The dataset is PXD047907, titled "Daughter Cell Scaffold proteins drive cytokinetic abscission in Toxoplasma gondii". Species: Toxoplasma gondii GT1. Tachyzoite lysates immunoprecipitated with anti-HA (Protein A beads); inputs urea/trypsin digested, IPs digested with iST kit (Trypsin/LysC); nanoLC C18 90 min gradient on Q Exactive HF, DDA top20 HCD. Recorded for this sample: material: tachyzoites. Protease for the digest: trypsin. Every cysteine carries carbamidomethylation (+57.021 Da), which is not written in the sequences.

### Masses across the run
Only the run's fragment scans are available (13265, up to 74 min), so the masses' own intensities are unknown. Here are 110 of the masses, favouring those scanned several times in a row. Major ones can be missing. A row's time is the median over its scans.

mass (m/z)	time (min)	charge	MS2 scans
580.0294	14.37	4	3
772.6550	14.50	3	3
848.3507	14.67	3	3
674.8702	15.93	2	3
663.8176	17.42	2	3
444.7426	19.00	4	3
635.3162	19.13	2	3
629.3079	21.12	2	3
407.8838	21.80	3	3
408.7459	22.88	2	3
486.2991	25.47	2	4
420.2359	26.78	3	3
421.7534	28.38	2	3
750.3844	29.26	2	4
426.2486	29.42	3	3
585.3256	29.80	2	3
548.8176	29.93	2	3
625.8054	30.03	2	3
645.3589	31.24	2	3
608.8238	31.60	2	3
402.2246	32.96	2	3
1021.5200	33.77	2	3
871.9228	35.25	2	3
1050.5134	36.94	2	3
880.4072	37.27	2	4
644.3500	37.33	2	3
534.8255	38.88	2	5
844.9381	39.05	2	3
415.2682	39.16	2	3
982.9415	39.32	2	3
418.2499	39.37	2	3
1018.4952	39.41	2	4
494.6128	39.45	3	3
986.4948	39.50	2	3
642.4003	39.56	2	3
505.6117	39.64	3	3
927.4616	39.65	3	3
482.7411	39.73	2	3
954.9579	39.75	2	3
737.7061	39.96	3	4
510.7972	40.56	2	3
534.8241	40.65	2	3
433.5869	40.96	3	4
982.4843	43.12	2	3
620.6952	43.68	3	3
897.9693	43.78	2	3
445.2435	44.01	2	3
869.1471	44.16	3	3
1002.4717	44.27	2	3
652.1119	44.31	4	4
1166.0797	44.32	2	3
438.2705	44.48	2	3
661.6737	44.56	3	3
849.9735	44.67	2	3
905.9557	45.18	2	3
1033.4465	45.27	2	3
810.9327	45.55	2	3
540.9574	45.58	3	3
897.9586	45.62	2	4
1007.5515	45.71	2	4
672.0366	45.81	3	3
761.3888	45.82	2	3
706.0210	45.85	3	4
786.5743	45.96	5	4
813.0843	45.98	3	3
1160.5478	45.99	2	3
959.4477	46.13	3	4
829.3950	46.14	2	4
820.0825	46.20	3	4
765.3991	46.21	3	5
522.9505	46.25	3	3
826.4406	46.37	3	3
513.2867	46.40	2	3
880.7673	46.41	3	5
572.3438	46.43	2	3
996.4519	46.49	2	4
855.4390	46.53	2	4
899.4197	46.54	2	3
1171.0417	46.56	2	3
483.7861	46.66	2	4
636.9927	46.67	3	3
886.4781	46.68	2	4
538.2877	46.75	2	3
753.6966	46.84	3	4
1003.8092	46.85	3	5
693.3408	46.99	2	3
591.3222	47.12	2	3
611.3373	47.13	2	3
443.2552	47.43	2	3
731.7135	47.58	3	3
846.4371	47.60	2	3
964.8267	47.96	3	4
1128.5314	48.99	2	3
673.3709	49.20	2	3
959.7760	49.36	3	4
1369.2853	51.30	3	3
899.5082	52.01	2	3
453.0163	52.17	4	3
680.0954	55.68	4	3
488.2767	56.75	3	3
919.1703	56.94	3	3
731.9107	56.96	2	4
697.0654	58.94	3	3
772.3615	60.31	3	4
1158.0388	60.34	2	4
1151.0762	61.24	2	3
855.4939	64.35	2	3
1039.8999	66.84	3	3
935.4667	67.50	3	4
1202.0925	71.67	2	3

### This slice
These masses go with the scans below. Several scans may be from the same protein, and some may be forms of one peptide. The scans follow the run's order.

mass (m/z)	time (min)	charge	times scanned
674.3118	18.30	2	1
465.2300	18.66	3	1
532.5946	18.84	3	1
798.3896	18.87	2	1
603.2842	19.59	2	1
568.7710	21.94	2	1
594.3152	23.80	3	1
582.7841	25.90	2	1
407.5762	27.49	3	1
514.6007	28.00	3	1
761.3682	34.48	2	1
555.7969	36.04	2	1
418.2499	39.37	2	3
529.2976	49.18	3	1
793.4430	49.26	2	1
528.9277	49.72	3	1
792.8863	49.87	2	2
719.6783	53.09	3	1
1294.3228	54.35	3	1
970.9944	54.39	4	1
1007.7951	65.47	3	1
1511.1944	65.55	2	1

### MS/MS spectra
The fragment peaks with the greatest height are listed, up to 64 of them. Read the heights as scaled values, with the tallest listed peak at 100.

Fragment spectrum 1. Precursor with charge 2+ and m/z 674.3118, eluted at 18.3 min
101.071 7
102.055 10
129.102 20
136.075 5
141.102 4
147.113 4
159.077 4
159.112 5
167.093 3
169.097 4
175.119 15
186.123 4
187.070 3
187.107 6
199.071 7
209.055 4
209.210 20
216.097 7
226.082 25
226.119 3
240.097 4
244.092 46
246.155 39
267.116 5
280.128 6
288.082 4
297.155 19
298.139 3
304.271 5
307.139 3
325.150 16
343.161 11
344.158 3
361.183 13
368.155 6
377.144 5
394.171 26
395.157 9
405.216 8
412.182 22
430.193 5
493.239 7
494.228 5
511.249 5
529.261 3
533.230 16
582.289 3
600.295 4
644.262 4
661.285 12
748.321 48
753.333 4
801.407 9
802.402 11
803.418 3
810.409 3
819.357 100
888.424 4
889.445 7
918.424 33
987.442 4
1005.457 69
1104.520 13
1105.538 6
Candidates:
- ENVSVASQGDDAR (almost certain, 99%)
Annotation: 175.119 is y1, 246.155 is y2, 361.183 is y3, 533.230 is y5, 661.285 is y6, 748.321 is y7, 819.357 is y8, 918.424 is y9, 1005.457 is y10, 1104.520 is y11, 244.092 is b2, 343.161 is b3, 430.193 is b4, 529.261 is b5, 600.295 is b6, 987.442 is b10, 344.158 is y3-NH3, 644.262 is y6-NH3, 494.228 is y10-H2O^2, 226.082 is b2-H2O, 325.150 is b3-H2O, 412.182 is b4-H2O, 511.249 is b5-H2O, 582.289 is b6-H2O, 102.055 is a1, 216.097 is a2, 159.077 is internal-AS, 159.112 is internal-VS-CO, 169.097 is internal-VS-H2O, 187.070 is internal-DA, 187.107 is internal-VS, 288.082 is internal-GDD, 101.071 is immonium Q

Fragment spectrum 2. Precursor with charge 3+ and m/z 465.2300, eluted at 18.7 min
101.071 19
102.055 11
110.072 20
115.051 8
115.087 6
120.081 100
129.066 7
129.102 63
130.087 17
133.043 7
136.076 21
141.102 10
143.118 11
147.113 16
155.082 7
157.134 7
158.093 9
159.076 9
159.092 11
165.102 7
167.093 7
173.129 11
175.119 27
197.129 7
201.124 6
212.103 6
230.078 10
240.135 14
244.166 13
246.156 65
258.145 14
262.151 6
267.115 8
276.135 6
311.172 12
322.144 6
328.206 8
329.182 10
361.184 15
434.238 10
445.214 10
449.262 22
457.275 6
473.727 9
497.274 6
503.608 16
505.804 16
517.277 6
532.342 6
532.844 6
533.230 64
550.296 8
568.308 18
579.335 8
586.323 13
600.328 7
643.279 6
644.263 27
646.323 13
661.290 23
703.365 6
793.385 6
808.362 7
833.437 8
Candidates:
- EKASVAFQGDDAR (almost certain, 99%)
Annotation: 175.119 is y1, 246.156 is y2, 361.184 is y3, 533.230 is y5, 267.115 is y5^2, 661.290 is y6, 808.362 is y7, 258.145 is b2, 329.182 is b3, 586.323 is b6, 158.093 is y1-NH3, 643.279 is y6-H2O, 644.263 is y6-NH3, 322.144 is y6-H2O^2, 240.135 is b2-H2O, 311.172 is b3-H2O, 497.274 is b5-H2O, 568.308 is b6-H2O, 102.055 is a1, 159.076 is internal-AS, 276.135 is internal-FQ, 101.071 is immonium Q, 120.081 is immonium F

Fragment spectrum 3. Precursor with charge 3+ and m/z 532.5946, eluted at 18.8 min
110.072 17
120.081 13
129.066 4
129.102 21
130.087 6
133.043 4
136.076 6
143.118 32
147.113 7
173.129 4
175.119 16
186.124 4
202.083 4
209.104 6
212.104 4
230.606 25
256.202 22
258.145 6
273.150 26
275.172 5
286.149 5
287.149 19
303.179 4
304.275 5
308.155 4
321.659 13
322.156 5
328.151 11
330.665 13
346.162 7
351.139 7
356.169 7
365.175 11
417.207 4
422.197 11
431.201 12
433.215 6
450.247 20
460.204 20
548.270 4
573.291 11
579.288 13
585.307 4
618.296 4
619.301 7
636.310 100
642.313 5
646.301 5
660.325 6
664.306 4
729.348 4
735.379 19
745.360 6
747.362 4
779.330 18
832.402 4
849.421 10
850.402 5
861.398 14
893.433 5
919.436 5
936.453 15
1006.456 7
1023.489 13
Candidates:
- HAHNLSSNVGEFQR (almost certain, 99%)
Annotation: 175.119 is y1, 303.179 is y2, 450.247 is y3, 579.288 is y4, 636.310 is y5, 735.379 is y6, 849.421 is y7, 936.453 is y8, 1023.489 is y9, 209.104 is b2, 346.162 is b3, 460.204 is b4, 230.606 is b4^2, 573.291 is b5, 287.149 is b5^2, 660.325 is b6, 330.665 is b6^2, 747.362 is b7, 861.398 is b8, 431.201 is b8^2, 286.149 is y2-NH3, 433.215 is y3-NH3, 618.296 is y5-H2O, 832.402 is y7-NH3, 919.436 is y8-NH3, 1006.456 is y9-NH3, 328.151 is b3-H2O, 642.313 is b6-H2O, 321.659 is b6-H2O^2, 322.156 is b6-NH3^2, 729.348 is b7-H2O, 365.175 is b7-H2O^2, 422.197 is b8-H2O^2, 202.083 is internal-SN, 110.072 is immonium H, 120.081 is immonium F

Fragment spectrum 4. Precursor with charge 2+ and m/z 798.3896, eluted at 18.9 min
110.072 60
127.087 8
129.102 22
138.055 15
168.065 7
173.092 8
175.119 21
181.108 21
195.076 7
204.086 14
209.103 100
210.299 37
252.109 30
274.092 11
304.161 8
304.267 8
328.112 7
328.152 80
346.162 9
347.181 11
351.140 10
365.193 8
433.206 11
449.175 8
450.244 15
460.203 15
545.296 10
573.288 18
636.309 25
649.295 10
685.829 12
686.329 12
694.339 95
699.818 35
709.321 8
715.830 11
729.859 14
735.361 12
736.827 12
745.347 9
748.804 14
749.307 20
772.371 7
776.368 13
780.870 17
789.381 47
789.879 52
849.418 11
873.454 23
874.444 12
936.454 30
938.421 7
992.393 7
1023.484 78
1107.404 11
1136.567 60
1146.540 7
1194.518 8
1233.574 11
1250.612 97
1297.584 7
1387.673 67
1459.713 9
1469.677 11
Same neutral mass as scan 3, at another charge and at about the same time. Shared peaks include scan 3's b4, b5, y1, y3, y5, y7, y8 and y9.
Candidates:
- HAHNLSSNVGEFQR (almost certain, 99%)
Annotation: 175.119 is y1, 450.244 is y3, 636.309 is y5, 849.418 is y7, 936.454 is y8, 1023.484 is y9, 1136.567 is y10, 1250.612 is y11, 1387.673 is y12, 694.339 is y12^2, 729.859 is y13^2, 209.103 is b2, 346.162 is b3, 460.203 is b4, 573.288 is b5, 685.829 is y12-NH3^2, 328.152 is b3-H2O, 181.108 is a2, 545.296 is a5, 789.381 is precursor-H2O^2, 789.879 is precursor-NH3^2, 252.109 is internal-HN, 365.193 is internal-HNL, 433.206 is internal-VGEF, 110.072 is immonium H, 686.329 is y12-NH3^2 isotope

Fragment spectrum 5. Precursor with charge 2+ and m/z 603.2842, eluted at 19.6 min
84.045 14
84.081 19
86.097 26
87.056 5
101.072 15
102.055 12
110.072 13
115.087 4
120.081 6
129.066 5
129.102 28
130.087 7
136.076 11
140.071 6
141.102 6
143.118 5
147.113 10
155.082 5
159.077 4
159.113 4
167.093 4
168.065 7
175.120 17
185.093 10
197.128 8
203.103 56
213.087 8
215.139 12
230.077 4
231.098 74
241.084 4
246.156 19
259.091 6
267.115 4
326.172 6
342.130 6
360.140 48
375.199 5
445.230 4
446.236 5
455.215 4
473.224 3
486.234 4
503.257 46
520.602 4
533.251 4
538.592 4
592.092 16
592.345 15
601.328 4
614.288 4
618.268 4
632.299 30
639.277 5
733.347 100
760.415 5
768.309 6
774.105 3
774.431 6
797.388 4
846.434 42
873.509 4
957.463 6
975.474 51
Candidates:
- TEEITEGAEAR (almost certain, 99%)
Annotation: 175.120 is y1, 246.156 is y2, 375.199 is y3, 446.236 is y4, 503.257 is y5, 632.299 is y6, 733.347 is y7, 846.434 is y8, 975.474 is y9, 231.098 is b2, 360.140 is b3, 473.224 is b4, 486.234 is y5-NH3, 614.288 is y6-H2O, 957.463 is y9-H2O, 213.087 is b2-H2O, 342.130 is b3-H2O, 455.215 is b4-H2O, 203.103 is a2, 445.230 is a4, 101.072 is internal-GA-CO, 129.066 is internal-GA, 197.128 is internal-IT-H2O, 215.139 is internal-IT, 241.084 is internal-EE-H2O, 259.091 is internal-EE, 84.045 is immonium E-H2O, 86.097 is immonium L/I, 102.055 is immonium E

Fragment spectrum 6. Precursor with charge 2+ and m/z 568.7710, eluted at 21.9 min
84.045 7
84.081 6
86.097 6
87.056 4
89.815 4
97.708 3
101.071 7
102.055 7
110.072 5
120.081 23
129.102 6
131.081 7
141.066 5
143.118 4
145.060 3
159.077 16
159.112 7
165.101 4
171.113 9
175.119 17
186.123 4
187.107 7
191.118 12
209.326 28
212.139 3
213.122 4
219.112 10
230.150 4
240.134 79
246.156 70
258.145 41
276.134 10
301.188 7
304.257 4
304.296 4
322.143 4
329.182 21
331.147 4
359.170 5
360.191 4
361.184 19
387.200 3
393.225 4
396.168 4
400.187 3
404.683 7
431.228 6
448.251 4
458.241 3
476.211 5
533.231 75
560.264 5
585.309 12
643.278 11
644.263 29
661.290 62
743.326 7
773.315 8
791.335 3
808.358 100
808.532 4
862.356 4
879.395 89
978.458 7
Against scan 2, the neutral mass is about 257.14 Da lighter. Recurring here: that scan's y1, y2, y3, y5, y6 and y7. Moved by the same mass: scan 2's b6 to 329.182 (b4 here).
Candidates:
- ASVAFQGDDAR (almost certain, 99%)
Annotation: 175.119 is y1, 246.156 is y2, 361.184 is y3, 476.211 is y4, 533.231 is y5, 661.290 is y6, 331.147 is y6^2, 808.358 is y7, 404.683 is y7^2, 879.395 is y8, 978.458 is y9, 159.077 is b2, 258.145 is b3, 329.182 is b4, 643.278 is y6-H2O, 644.263 is y6-NH3, 322.143 is y6-H2O^2, 791.335 is y7-NH3, 396.168 is y7-NH3^2, 141.066 is b2-H2O, 240.134 is b3-H2O, 458.241 is b5-H2O, 131.081 is a2, 230.150 is a3, 301.188 is a4, 143.118 is internal-VA-CO, 159.112 is internal-SV-CO, 171.113 is internal-VA, 187.107 is internal-SV, 191.118 is internal-AF-CO, 219.112 is internal-AF, 276.134 is internal-FQ, 84.045 is immonium Q-NH3, 101.071 is immonium Q, 120.081 is immonium F

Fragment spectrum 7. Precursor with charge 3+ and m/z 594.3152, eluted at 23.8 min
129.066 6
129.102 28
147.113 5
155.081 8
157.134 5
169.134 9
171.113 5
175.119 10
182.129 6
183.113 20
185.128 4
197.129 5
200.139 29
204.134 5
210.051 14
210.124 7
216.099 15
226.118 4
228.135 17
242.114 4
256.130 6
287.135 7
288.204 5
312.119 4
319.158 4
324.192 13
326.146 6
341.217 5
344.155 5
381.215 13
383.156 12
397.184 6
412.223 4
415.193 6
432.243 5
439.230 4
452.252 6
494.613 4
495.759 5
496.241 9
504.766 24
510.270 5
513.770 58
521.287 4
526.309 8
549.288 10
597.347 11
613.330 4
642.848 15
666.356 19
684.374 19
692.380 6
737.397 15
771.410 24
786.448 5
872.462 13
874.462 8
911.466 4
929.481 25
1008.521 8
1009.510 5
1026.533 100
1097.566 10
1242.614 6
Candidates:
- QVLGASGAAPGTSSATHLR (almost certain, 99%)
Annotation: 175.119 is y1, 288.204 is y2, 526.309 is y4, 597.347 is y5, 771.410 is y7, 872.462 is y8, 929.481 is y9, 1026.533 is y10, 513.770 is y10^2, 549.288 is y11^2, 228.135 is b2, 341.217 is b3, 613.330 is b7, 684.374 is b8, 1097.566 is b13, 911.466 is y9-H2O, 1008.521 is y10-H2O, 1009.510 is y10-NH3, 504.766 is y10-H2O^2, 210.124 is b2-H2O, 324.192 is b3-NH3, 381.215 is b4-NH3, 452.252 is b5-NH3, 666.356 is b8-H2O, 737.397 is b9-H2O, 200.139 is a2, 129.066 is internal-GA, 155.081 is internal-PG, 171.113 is internal-LG, 216.099 is internal-GAS, 226.118 is internal-APG, 256.130 is internal-PGT, 287.135 is internal-ASGA, 397.184 is internal-SATH

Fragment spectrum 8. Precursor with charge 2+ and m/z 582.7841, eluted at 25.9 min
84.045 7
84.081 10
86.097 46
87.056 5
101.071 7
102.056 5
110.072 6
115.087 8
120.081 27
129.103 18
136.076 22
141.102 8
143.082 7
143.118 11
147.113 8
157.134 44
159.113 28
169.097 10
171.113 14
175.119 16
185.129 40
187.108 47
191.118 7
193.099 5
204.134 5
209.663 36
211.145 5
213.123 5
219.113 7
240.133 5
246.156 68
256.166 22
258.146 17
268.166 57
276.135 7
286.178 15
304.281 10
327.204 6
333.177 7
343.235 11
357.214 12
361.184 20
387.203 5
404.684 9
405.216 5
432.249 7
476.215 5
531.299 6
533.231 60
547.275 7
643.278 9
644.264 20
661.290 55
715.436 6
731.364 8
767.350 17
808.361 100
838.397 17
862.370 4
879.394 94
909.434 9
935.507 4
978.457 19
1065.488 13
Candidates:
- VSVAFQGDDAR (almost certain, 99%)
Annotation: 175.119 is y1, 246.156 is y2, 361.184 is y3, 476.215 is y4, 533.231 is y5, 661.290 is y6, 808.361 is y7, 404.684 is y7^2, 879.394 is y8, 978.457 is y9, 1065.488 is y10, 187.108 is b2, 286.178 is b3, 357.214 is b4, 643.278 is y6-H2O, 644.264 is y6-NH3, 862.370 is y8-NH3, 169.097 is b2-H2O, 268.166 is b3-H2O, 159.113 is a2, 143.118 is internal-VA-CO, 171.113 is internal-VA, 191.118 is internal-AF-CO, 219.113 is internal-AF, 240.133 is internal-SVA-H2O, 258.146 is internal-SVA, 276.135 is internal-FQ, 405.216 is internal-SVAF, 84.045 is immonium Q-NH3, 101.071 is immonium Q, 120.081 is immonium F

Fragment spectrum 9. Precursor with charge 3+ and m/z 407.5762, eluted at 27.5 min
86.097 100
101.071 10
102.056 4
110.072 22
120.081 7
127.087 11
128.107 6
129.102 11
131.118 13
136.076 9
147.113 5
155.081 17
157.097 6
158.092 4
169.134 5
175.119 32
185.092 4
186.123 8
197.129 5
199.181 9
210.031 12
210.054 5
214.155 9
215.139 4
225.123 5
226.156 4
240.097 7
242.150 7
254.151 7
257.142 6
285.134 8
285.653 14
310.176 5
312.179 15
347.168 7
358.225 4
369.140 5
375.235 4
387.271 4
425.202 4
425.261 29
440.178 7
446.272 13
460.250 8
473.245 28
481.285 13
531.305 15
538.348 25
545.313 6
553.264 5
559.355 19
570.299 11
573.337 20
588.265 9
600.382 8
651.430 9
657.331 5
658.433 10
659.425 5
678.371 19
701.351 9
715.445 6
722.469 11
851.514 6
Candidates:
- LQQEALLLHR (almost certain, 99%)
Annotation: 175.119 is y1, 312.179 is y2, 425.261 is y3, 538.348 is y4, 651.430 is y5, 722.469 is y6, 851.514 is y7, 242.150 is b2, 158.092 is y1-NH3, 481.285 is y8-H2O^2, 545.313 is y9-H2O^2, 225.123 is b2-NH3, 553.264 is b5-NH3, 214.155 is a2, 86.097 is immonium L/I, 101.071 is immonium Q, 102.056 is immonium E, 110.072 is immonium H

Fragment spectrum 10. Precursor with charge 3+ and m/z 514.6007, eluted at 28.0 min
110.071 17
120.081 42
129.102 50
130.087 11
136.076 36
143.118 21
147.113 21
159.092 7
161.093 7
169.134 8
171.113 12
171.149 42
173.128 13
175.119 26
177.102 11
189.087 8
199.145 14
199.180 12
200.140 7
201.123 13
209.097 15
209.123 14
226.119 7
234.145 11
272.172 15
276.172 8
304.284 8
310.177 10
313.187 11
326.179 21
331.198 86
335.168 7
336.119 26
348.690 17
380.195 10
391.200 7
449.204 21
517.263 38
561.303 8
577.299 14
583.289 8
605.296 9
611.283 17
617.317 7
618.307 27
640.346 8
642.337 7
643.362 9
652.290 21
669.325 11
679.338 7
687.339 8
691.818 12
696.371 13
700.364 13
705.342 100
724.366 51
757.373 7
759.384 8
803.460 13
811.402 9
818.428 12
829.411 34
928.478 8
Candidates:
- FKDGYLISTGEPSK (almost certain, 99%)
Annotation: 147.113 is y1, 234.145 is y2, 331.198 is y3, 517.263 is y5, 618.307 is y6, 705.342 is y7, 818.428 is y8, 276.172 is b2, 391.200 is b3, 611.283 is b5, 724.366 is b6, 129.102 is y1-H2O, 130.087 is y1-NH3, 313.187 is y3-H2O, 583.289 is a5, 696.371 is a6, 161.093 is internal-ST-CO, 173.128 is internal-IS-CO, 189.087 is internal-ST, 201.123 is internal-IS, 336.119 is internal-DGY, 449.204 is internal-DGYL, 120.081 is immonium F, 136.076 is immonium Y

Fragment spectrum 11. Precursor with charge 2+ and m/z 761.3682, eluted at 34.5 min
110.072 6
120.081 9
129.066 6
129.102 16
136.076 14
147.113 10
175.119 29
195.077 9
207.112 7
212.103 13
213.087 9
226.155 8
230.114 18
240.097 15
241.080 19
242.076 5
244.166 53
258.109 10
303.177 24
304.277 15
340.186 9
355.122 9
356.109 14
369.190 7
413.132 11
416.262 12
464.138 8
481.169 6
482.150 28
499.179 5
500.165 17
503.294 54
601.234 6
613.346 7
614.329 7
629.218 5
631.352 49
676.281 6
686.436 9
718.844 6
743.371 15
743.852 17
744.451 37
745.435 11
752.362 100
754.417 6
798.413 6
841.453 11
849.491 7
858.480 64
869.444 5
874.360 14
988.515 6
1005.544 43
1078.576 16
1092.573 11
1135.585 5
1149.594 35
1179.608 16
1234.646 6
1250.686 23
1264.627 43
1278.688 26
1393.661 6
Candidates:
- QEDGSFNLQSIQR (almost certain, 99%)
Annotation: 175.119 is y1, 303.177 is y2, 416.262 is y3, 503.294 is y4, 631.352 is y5, 858.480 is y7, 1005.544 is y8, 1092.573 is y9, 1149.594 is y10, 1264.627 is y11, 1393.661 is y12, 258.109 is b2, 613.346 is y5-H2O, 614.329 is y5-NH3, 841.453 is y7-NH3, 988.515 is y8-NH3, 240.097 is b2-H2O, 241.080 is b2-NH3, 355.122 is b3-H2O, 356.109 is b3-NH3, 413.132 is b4-NH3, 499.179 is b5-H2O, 500.165 is b5-NH3, 874.360 is b8-NH3, 230.114 is a2, 752.362 is precursor-H2O^2, 120.081 is immonium F

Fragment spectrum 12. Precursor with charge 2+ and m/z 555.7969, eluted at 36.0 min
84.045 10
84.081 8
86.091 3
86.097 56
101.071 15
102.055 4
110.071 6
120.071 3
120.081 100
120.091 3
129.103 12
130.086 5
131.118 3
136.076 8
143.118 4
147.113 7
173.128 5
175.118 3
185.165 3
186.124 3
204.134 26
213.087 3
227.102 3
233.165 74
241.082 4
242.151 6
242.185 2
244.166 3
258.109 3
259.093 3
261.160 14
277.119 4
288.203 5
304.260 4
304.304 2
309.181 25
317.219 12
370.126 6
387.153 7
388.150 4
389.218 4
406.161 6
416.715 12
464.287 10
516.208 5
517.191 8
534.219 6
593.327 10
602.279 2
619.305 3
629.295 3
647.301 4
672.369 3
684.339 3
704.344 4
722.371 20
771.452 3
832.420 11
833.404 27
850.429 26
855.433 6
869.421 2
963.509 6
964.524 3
Candidates:
- FLQEEFIGK (almost certain, 99%)
Annotation: 147.113 is y1, 204.134 is y2, 317.219 is y3, 464.287 is y4, 593.327 is y5, 722.371 is y6, 850.429 is y7, 963.509 is y8, 261.160 is b2, 389.218 is b3, 647.301 is b5, 129.103 is y1-H2O, 130.086 is y1-NH3, 186.124 is y2-H2O, 832.420 is y7-H2O, 833.404 is y7-NH3, 416.715 is y7-H2O^2, 629.295 is b5-H2O, 233.165 is a2, 619.305 is a5, 241.082 is internal-EE-H2O, 242.151 is internal-LQ, 258.109 is internal-QE, 259.093 is internal-EE, 277.119 is internal-EF, 387.153 is internal-QEE, 388.150 is internal-EEF-H2O, 406.161 is internal-EEF, 534.219 is internal-QEEF, 84.045 is immonium E-H2O, 84.081 is immonium K-NH3, 86.097 is immonium L/I, 101.071 is immonium Q, 102.055 is immonium E, 120.081 is immonium F

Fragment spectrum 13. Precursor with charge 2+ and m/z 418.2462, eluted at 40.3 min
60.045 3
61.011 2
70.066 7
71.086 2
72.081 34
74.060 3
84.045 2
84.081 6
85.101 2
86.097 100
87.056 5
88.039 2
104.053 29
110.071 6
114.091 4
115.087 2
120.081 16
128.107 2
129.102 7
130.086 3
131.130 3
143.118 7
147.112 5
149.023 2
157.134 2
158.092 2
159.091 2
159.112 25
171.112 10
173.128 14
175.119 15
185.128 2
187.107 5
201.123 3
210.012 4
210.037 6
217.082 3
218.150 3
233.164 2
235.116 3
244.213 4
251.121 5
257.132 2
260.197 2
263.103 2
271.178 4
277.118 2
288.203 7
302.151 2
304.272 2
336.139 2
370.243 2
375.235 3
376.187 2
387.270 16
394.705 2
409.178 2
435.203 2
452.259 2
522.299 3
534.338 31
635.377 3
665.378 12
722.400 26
Candidates:
- LGMFVLR (almost certain, 99%)
Annotation: 175.119 is y1, 288.203 is y2, 387.270 is y3, 534.338 is y4, 665.378 is y5, 722.400 is y6, 171.112 is b2, 302.151 is b3, 158.092 is y1-NH3, 271.178 is y2-NH3, 370.243 is y3-NH3, 143.118 is a2, 336.139 is internal-GMF, 435.203 is internal-GMFV, 72.081 is immonium V, 86.097 is immonium L/I, 104.053 is immonium M, 120.081 is immonium F

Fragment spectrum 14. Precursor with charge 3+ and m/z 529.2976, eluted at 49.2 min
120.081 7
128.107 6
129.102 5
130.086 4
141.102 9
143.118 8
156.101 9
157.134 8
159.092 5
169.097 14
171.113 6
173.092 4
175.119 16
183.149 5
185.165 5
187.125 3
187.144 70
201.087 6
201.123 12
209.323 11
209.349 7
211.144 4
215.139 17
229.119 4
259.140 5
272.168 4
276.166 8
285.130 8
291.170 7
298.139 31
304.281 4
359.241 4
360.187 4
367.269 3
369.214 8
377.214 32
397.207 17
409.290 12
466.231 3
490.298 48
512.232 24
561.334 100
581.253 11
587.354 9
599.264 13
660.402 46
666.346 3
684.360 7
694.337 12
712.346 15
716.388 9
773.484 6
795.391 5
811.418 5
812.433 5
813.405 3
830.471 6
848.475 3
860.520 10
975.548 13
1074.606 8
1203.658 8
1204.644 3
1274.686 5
Candidates:
- TLPAEVDSLVALTTR (almost certain, 99%)
Annotation: 175.119 is y1, 276.166 is y2, 377.214 is y3, 490.298 is y4, 561.334 is y5, 660.402 is y6, 773.484 is y7, 860.520 is y8, 975.548 is y9, 1074.606 is y10, 1203.658 is y11, 1274.686 is y12, 215.139 is b2, 813.405 is b8, 259.140 is y2-NH3, 360.187 is y3-NH3, 272.168 is y5-H2O^2, 795.391 is b8-H2O, 187.144 is a2, 141.102 is internal-PA-CO, 143.118 is internal-VA-CO, 169.097 is internal-PA, 171.113 is internal-VA, 173.092 is internal-AE-CO, 183.149 is internal-LP-CO, 201.087 is internal-AE, 201.123 is internal-SL, 211.144 is internal-LP, 229.119 is internal-EV, 298.139 is internal-PAE, 397.207 is internal-PAEV, 512.232 is internal-PAEVD, 599.264 is internal-PAEVDS

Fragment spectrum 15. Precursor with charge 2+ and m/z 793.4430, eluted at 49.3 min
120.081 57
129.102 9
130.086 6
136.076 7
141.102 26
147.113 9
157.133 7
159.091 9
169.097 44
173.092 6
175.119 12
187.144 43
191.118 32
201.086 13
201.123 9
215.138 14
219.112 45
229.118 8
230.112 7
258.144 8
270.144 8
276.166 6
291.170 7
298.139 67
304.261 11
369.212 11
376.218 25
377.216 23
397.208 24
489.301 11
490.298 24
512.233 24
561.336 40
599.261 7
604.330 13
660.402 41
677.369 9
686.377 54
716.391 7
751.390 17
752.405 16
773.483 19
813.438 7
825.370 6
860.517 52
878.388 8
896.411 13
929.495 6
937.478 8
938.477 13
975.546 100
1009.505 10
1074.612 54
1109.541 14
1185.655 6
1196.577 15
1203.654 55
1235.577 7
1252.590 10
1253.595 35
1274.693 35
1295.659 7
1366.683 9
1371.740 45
Same neutral mass as scan 14, in a different charge state and at about the same time. Recurring here: that scan's y5, y6, y7, y8, y9, y10, y11 and y12.
Candidates:
- TLPAEVDSLVALTTR (almost certain, 99%)
Annotation: 175.119 is y1, 276.166 is y2, 377.216 is y3, 490.298 is y4, 561.336 is y5, 660.402 is y6, 773.483 is y7, 860.517 is y8, 975.546 is y9, 1074.612 is y10, 1203.654 is y11, 1274.693 is y12, 1371.740 is y13, 686.377 is y13^2, 215.138 is b2, 1185.655 is y11-H2O, 677.369 is y13-H2O^2, 187.144 is a2, 141.102 is internal-PA-CO, 169.097 is internal-PA, 173.092 is internal-AE-CO, 201.086 is internal-AE, 201.123 is internal-SL, 229.118 is internal-EV, 298.139 is internal-PAE, 397.208 is internal-PAEV, 512.233 is internal-PAEVD
Looks chimeric with: FALGSGNWFDITQK, charge 2, m/z 792.39; its peaks: 147.113 is y1, 219.112 is b2, 376.218 is y3, 489.301 is y4, 604.330 is y5, 937.478 is y7, 1252.590 is y11

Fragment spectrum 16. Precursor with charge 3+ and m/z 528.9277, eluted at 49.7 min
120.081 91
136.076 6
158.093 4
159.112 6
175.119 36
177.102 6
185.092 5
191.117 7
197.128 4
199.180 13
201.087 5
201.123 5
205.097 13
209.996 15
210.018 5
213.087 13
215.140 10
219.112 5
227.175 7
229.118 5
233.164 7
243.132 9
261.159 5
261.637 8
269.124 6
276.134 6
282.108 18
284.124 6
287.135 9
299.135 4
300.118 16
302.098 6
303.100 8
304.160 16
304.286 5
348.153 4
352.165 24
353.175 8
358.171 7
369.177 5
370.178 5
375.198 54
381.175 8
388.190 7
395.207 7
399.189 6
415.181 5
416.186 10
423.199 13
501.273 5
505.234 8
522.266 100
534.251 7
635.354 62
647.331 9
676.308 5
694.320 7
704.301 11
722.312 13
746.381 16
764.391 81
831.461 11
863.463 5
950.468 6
Candidates:
- FGFAPDSVELFAER (almost certain, 99%)
Annotation: 175.119 is y1, 304.160 is y2, 375.198 is y3, 522.266 is y4, 261.637 is y4^2, 635.354 is y5, 764.391 is y6, 863.463 is y7, 205.097 is b2, 352.165 is b3, 423.199 is b4, 722.312 is b7, 158.093 is y1-NH3, 287.135 is y2-NH3, 358.171 is y3-NH3, 505.234 is y4-NH3, 746.381 is y6-H2O, 704.301 is b7-H2O, 177.102 is a2, 395.207 is a4, 694.320 is a7, 185.092 is internal-PD-CO, 191.117 is internal-FA-CO, 201.087 is internal-AE, 201.123 is internal-VE-CO, 213.087 is internal-PD, 215.140 is internal-EL-CO, 219.112 is internal-FA, 229.118 is internal-VE, 233.164 is internal-LF-CO, 243.132 is internal-EL, 261.159 is internal-LF, 276.134 is internal-GFA, 282.108 is internal-PDS-H2O, 284.124 is internal-APD, 300.118 is internal-PDS, 348.153 is internal-FAE, 399.189 is internal-PDSV, 120.081 is immonium F

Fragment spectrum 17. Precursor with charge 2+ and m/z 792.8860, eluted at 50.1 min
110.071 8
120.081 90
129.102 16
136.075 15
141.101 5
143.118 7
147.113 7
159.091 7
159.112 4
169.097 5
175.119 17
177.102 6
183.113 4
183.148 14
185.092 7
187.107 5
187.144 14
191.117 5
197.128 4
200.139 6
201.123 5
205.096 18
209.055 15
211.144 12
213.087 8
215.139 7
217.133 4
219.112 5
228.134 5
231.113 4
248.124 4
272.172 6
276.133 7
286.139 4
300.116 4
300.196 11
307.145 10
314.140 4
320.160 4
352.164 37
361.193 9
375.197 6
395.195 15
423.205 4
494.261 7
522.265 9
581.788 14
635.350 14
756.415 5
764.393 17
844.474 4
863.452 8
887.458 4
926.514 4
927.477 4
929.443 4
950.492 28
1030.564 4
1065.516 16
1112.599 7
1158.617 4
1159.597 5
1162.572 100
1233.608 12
The same neutral mass as scan 16, in a different charge state and at about the same time. Shared peaks include scan 16's b3, b4, y1, y3, y4, y5, y6 and y7.
Candidates:
- FGFAPDSVELFAER (almost certain, 99%)
Annotation: 175.119 is y1, 375.197 is y3, 522.265 is y4, 635.350 is y5, 764.393 is y6, 863.452 is y7, 950.492 is y8, 1065.516 is y9, 1162.572 is y10, 581.788 is y10^2, 1233.608 is y11, 205.096 is b2, 352.164 is b3, 423.205 is b4, 177.102 is a2, 141.101 is internal-AP-CO, 159.112 is internal-SV-CO, 169.097 is internal-AP, 185.092 is internal-PD-CO, 187.107 is internal-SV, 191.117 is internal-FA-CO, 213.087 is internal-PD, 219.112 is internal-FA, 276.133 is internal-GFA, 300.116 is internal-PDS, 120.081 is immonium F

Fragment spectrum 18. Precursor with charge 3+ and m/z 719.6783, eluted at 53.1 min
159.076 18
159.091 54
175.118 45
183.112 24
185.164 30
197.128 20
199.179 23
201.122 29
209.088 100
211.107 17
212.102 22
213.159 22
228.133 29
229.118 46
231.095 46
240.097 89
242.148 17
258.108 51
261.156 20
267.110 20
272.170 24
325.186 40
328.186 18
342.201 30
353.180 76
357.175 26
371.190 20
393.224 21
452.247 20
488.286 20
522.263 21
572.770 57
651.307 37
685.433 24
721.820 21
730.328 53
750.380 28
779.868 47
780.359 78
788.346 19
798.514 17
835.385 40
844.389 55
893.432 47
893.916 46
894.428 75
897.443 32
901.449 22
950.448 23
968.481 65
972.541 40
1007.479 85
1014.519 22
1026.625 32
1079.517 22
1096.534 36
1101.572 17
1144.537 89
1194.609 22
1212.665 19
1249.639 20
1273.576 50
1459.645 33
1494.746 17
Candidates:
- EQIVEVWEHNLEEEFAR (almost certain, 99%)
Annotation: 175.118 is y1, 393.224 is y3, 522.263 is y4, 651.307 is y5, 780.359 is y6, 893.432 is y7, 1007.479 is y8, 1144.537 is y9, 572.770 is y9^2, 1273.576 is y10, 1459.645 is y11, 730.328 is y11^2, 779.868 is y12^2, 844.389 is y13^2, 893.916 is y14^2, 950.448 is y15^2, 258.108 is b2, 371.190 is b3, 721.820 is y11-NH3^2, 835.385 is y13-H2O^2, 240.097 is b2-H2O, 353.180 is b3-H2O, 452.247 is b4-H2O, 185.164 is internal-IV-CO, 201.122 is internal-VE-CO, 211.107 is internal-VE-H2O, 213.159 is internal-IV, 228.133 is internal-NL, 229.118 is internal-VE, 242.148 is internal-QI, 267.110 is internal-EH, 328.186 is internal-VEV, 342.201 is internal-IVE, 357.175 is internal-NLE, 159.091 is immonium W

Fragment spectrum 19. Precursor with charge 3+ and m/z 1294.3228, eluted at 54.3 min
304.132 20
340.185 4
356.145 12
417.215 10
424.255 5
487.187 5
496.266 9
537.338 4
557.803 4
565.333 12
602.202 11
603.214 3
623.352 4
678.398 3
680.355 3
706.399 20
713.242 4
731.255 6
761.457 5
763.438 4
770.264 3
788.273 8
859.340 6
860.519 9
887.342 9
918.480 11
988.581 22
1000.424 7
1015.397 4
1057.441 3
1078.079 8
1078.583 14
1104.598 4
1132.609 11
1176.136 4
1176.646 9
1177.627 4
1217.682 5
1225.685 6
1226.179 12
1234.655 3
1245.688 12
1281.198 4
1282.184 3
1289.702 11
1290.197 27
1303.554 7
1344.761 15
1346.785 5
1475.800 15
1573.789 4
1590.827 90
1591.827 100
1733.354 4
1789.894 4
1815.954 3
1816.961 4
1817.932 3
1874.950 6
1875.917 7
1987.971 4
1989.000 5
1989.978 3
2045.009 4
Candidates:
- RGPANPLPDTIIVMDPKPEIPVVQPEEMDEGVLGPM (highly likely, 90%)
Annotation: 304.132 is y3, 417.215 is y4, 1303.554 is y12, 496.266 is b5, 706.399 is b7, 918.480 is b9, 1132.609 is b11, 1245.688 is b12, 623.352 is b12^2, 1344.761 is b13, 1475.800 is b14, 1590.827 is b15, 1078.079 is b20^2, 1176.136 is b22^2, 1225.685 is b23^2, 1289.702 is b24^2, 1817.932 is b34^2, 557.803 is b11-H2O^2, 1573.789 is b15-NH3, 1281.198 is b24-NH3^2, 678.398 is a7, 340.185 is internal-PEI, 356.145 is internal-PEE, 424.255 is internal-PVVQ, 487.187 is internal-PEEM, 565.333 is internal-PKPEI, 731.255 is internal-PEEMDE, 1078.583 is b20^2 isotope, 1176.646 is b22^2 isotope, 1226.179 is b23^2 isotope, 1290.197 is b24^2 isotope, 1591.827 is b15 isotope

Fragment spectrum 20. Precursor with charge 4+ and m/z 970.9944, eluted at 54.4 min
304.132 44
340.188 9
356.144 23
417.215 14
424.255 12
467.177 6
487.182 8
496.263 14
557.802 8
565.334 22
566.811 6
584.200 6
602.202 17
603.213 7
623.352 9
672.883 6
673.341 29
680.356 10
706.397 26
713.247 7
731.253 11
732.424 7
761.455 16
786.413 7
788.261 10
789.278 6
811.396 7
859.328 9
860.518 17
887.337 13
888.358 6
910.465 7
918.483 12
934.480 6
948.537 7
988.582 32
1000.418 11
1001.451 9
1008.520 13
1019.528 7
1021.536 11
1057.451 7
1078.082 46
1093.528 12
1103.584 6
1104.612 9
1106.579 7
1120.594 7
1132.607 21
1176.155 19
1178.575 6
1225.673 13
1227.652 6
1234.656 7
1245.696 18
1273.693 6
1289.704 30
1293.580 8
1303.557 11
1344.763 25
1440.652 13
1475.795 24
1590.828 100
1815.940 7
Same neutral mass as scan 19, in a different charge state and at about the same time. Recurring here: scan 19's b15, b20^2, b22^2, b23^2, b24^2, y3, y4 and y12.
Candidates:
- RGPANPLPDTIIVMDPKPEIPVVQPEEMDEGVLGPM (highly likely, 90%)
Annotation: 304.132 is y3, 417.215 is y4, 1303.557 is y12, 496.263 is b5, 706.397 is b7, 918.483 is b9, 1019.528 is b10, 1132.607 is b11, 566.811 is b11^2, 1245.696 is b12, 623.352 is b12^2, 1344.763 is b13, 672.883 is b13^2, 1475.795 is b14, 1590.828 is b15, 1021.536 is b19^2, 1078.082 is b20^2, 1176.155 is b22^2, 1225.673 is b23^2, 1289.704 is b24^2, 786.413 is b8-NH3, 557.802 is b11-H2O^2, 1104.612 is a11, 340.188 is internal-PEI, 356.144 is internal-PEE, 424.255 is internal-PVVQ, 487.182 is internal-PEEM, 565.334 is internal-PKPEI, 731.253 is internal-PEEMDE

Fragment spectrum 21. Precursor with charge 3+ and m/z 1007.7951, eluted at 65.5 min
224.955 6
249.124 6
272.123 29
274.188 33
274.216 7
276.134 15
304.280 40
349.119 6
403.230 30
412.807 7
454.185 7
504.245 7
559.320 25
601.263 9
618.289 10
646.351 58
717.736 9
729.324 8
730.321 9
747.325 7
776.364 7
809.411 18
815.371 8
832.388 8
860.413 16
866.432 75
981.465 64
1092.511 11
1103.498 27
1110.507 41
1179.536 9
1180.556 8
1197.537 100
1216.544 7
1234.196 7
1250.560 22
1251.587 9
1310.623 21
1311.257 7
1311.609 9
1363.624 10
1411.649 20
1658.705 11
Candidates:
- DGVFQAELNEFLSCTLSEDGYSGVEVR (almost certain, 99%)
Annotation: 274.188 is y2, 403.230 is y3, 559.320 is y5, 646.351 is y6, 809.411 is y7, 866.432 is y8, 981.465 is y9, 1110.507 is y10, 1197.537 is y11, 1310.623 is y12, 1411.649 is y13, 1658.705 is y15, 272.123 is b3, 618.289 is b6, 747.325 is b7, 860.413 is b8, 1103.498 is b10, 1250.560 is b11, 1092.511 is y10-H2O, 1179.536 is y11-H2O, 601.263 is b6-NH3, 729.324 is b7-H2O, 276.134 is internal-FQ, 349.119 is internal-SCT, 504.245 is internal-LNEF

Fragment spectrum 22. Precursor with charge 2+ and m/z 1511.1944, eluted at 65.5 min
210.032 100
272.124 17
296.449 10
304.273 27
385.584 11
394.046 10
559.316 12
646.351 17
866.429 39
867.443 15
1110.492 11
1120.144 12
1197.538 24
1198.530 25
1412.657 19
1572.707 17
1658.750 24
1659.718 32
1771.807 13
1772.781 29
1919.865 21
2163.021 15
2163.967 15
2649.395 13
The same neutral mass as scan 21, at another charge and at about the same time. The peaks in common include scan 21's b3, y5, y6, y8, y10 and y11.
Candidates:
- DGVFQAELNEFLSCTLSEDGYSGVEVR (highly likely, 90%)
Annotation: 559.316 is y5, 646.351 is y6, 866.429 is y8, 1110.492 is y10, 1197.538 is y11, 1658.750 is y15, 1771.807 is y16, 272.124 is b3

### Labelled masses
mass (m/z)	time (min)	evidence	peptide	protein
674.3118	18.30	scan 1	ENVSVASQGDDAR	Uncharacterized protein (S7W531)
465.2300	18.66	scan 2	EKASVAFQGDDAR	Uncharacterized protein (S7W531)
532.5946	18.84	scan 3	HAHNLSSNVGEFQR	Uncharacterized protein (S7W531)
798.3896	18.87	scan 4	HAHNLSSNVGEFQR	Uncharacterized protein (S7W531)
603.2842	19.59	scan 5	TEEITEGAEAR	Uncharacterized protein (S7W531)
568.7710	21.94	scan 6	ASVAFQGDDAR	Uncharacterized protein (S7W531)
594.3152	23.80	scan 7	QVLGASGAAPGTSSATHLR	poly(A)-specific ribonuclease (S7UY95)
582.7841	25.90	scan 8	VSVAFQGDDAR	Uncharacterized protein (S7W531)
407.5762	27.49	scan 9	LQQEALLLHR	CRAL/TRIO domain-containing protein (S7V163)
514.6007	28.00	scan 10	FKDGYLISTGEPSK	40S ribosomal protein S3 (S7V3B5)
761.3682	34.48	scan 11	QEDGSFNLQSIQR	Uncharacterized protein (S7W531)
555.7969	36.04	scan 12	FLQEEFIGK	CRAL/TRIO domain-containing protein (S7V163)
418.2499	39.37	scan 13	LGMFVLR	Uncharacterized protein (S7W531)
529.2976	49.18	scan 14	TLPAEVDSLVALTTR	Uncharacterized protein (S7W531)
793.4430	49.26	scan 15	TLPAEVDSLVALTTR	Uncharacterized protein (S7W531)
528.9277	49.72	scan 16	FGFAPDSVELFAER	40S ribosomal protein S3 (S7V3B5)
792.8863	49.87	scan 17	FGFAPDSVELFAER	40S ribosomal protein S3 (S7V3B5)
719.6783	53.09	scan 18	EQIVEVWEHNLEEEFAR	poly(A)-specific ribonuclease (S7UY95)
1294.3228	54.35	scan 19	RGPANPLPDTIIVMDPKPEIPVVQPEEMDEGVLGPM	40S ribosomal protein S3 (S7V3B5)
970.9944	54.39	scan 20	RGPANPLPDTIIVMDPKPEIPVVQPEEMDEGVLGPM	40S ribosomal protein S3 (S7V3B5)
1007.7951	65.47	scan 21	DGVFQAELNEFLSCTLSEDGYSGVEVR	40S ribosomal protein S3 (S7V3B5)
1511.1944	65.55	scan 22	DGVFQAELNEFLSCTLSEDGYSGVEVR	40S ribosomal protein S3 (S7V3B5)

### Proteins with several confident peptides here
- Scans 1, 2, 3, 4, 5, 6, 8, 11, 13, 14 and 15: 9 peptides of Uncharacterized protein (TGGT1_215220, S7W531). These scans cover residues 5-17, 70-80, 152-164, 181-193, 217-227, 358-364, 406-420 and 462-475 of its 502 residues.
- Scans 7 and 18: 2 peptides of poly(A)-specific ribonuclease (TGGT1_260240, S7UY95). These scans cover residues 9-25 and 451-469 of its 617 residues.
- Scans 9 and 12: 2 peptides of CRAL/TRIO domain-containing protein (TGGT1_246330, S7V163). These scans cover residues 49-58 and 322-330 of its 433 residues.
- Scans 10, 16, 17, 19, 20, 21 and 22: 4 peptides of 40S ribosomal protein S3 (TGGT1_232300, S7V3B5). These scans cover residues 36-62, 99-112, 174-187 and 220-255 of its 255 residues.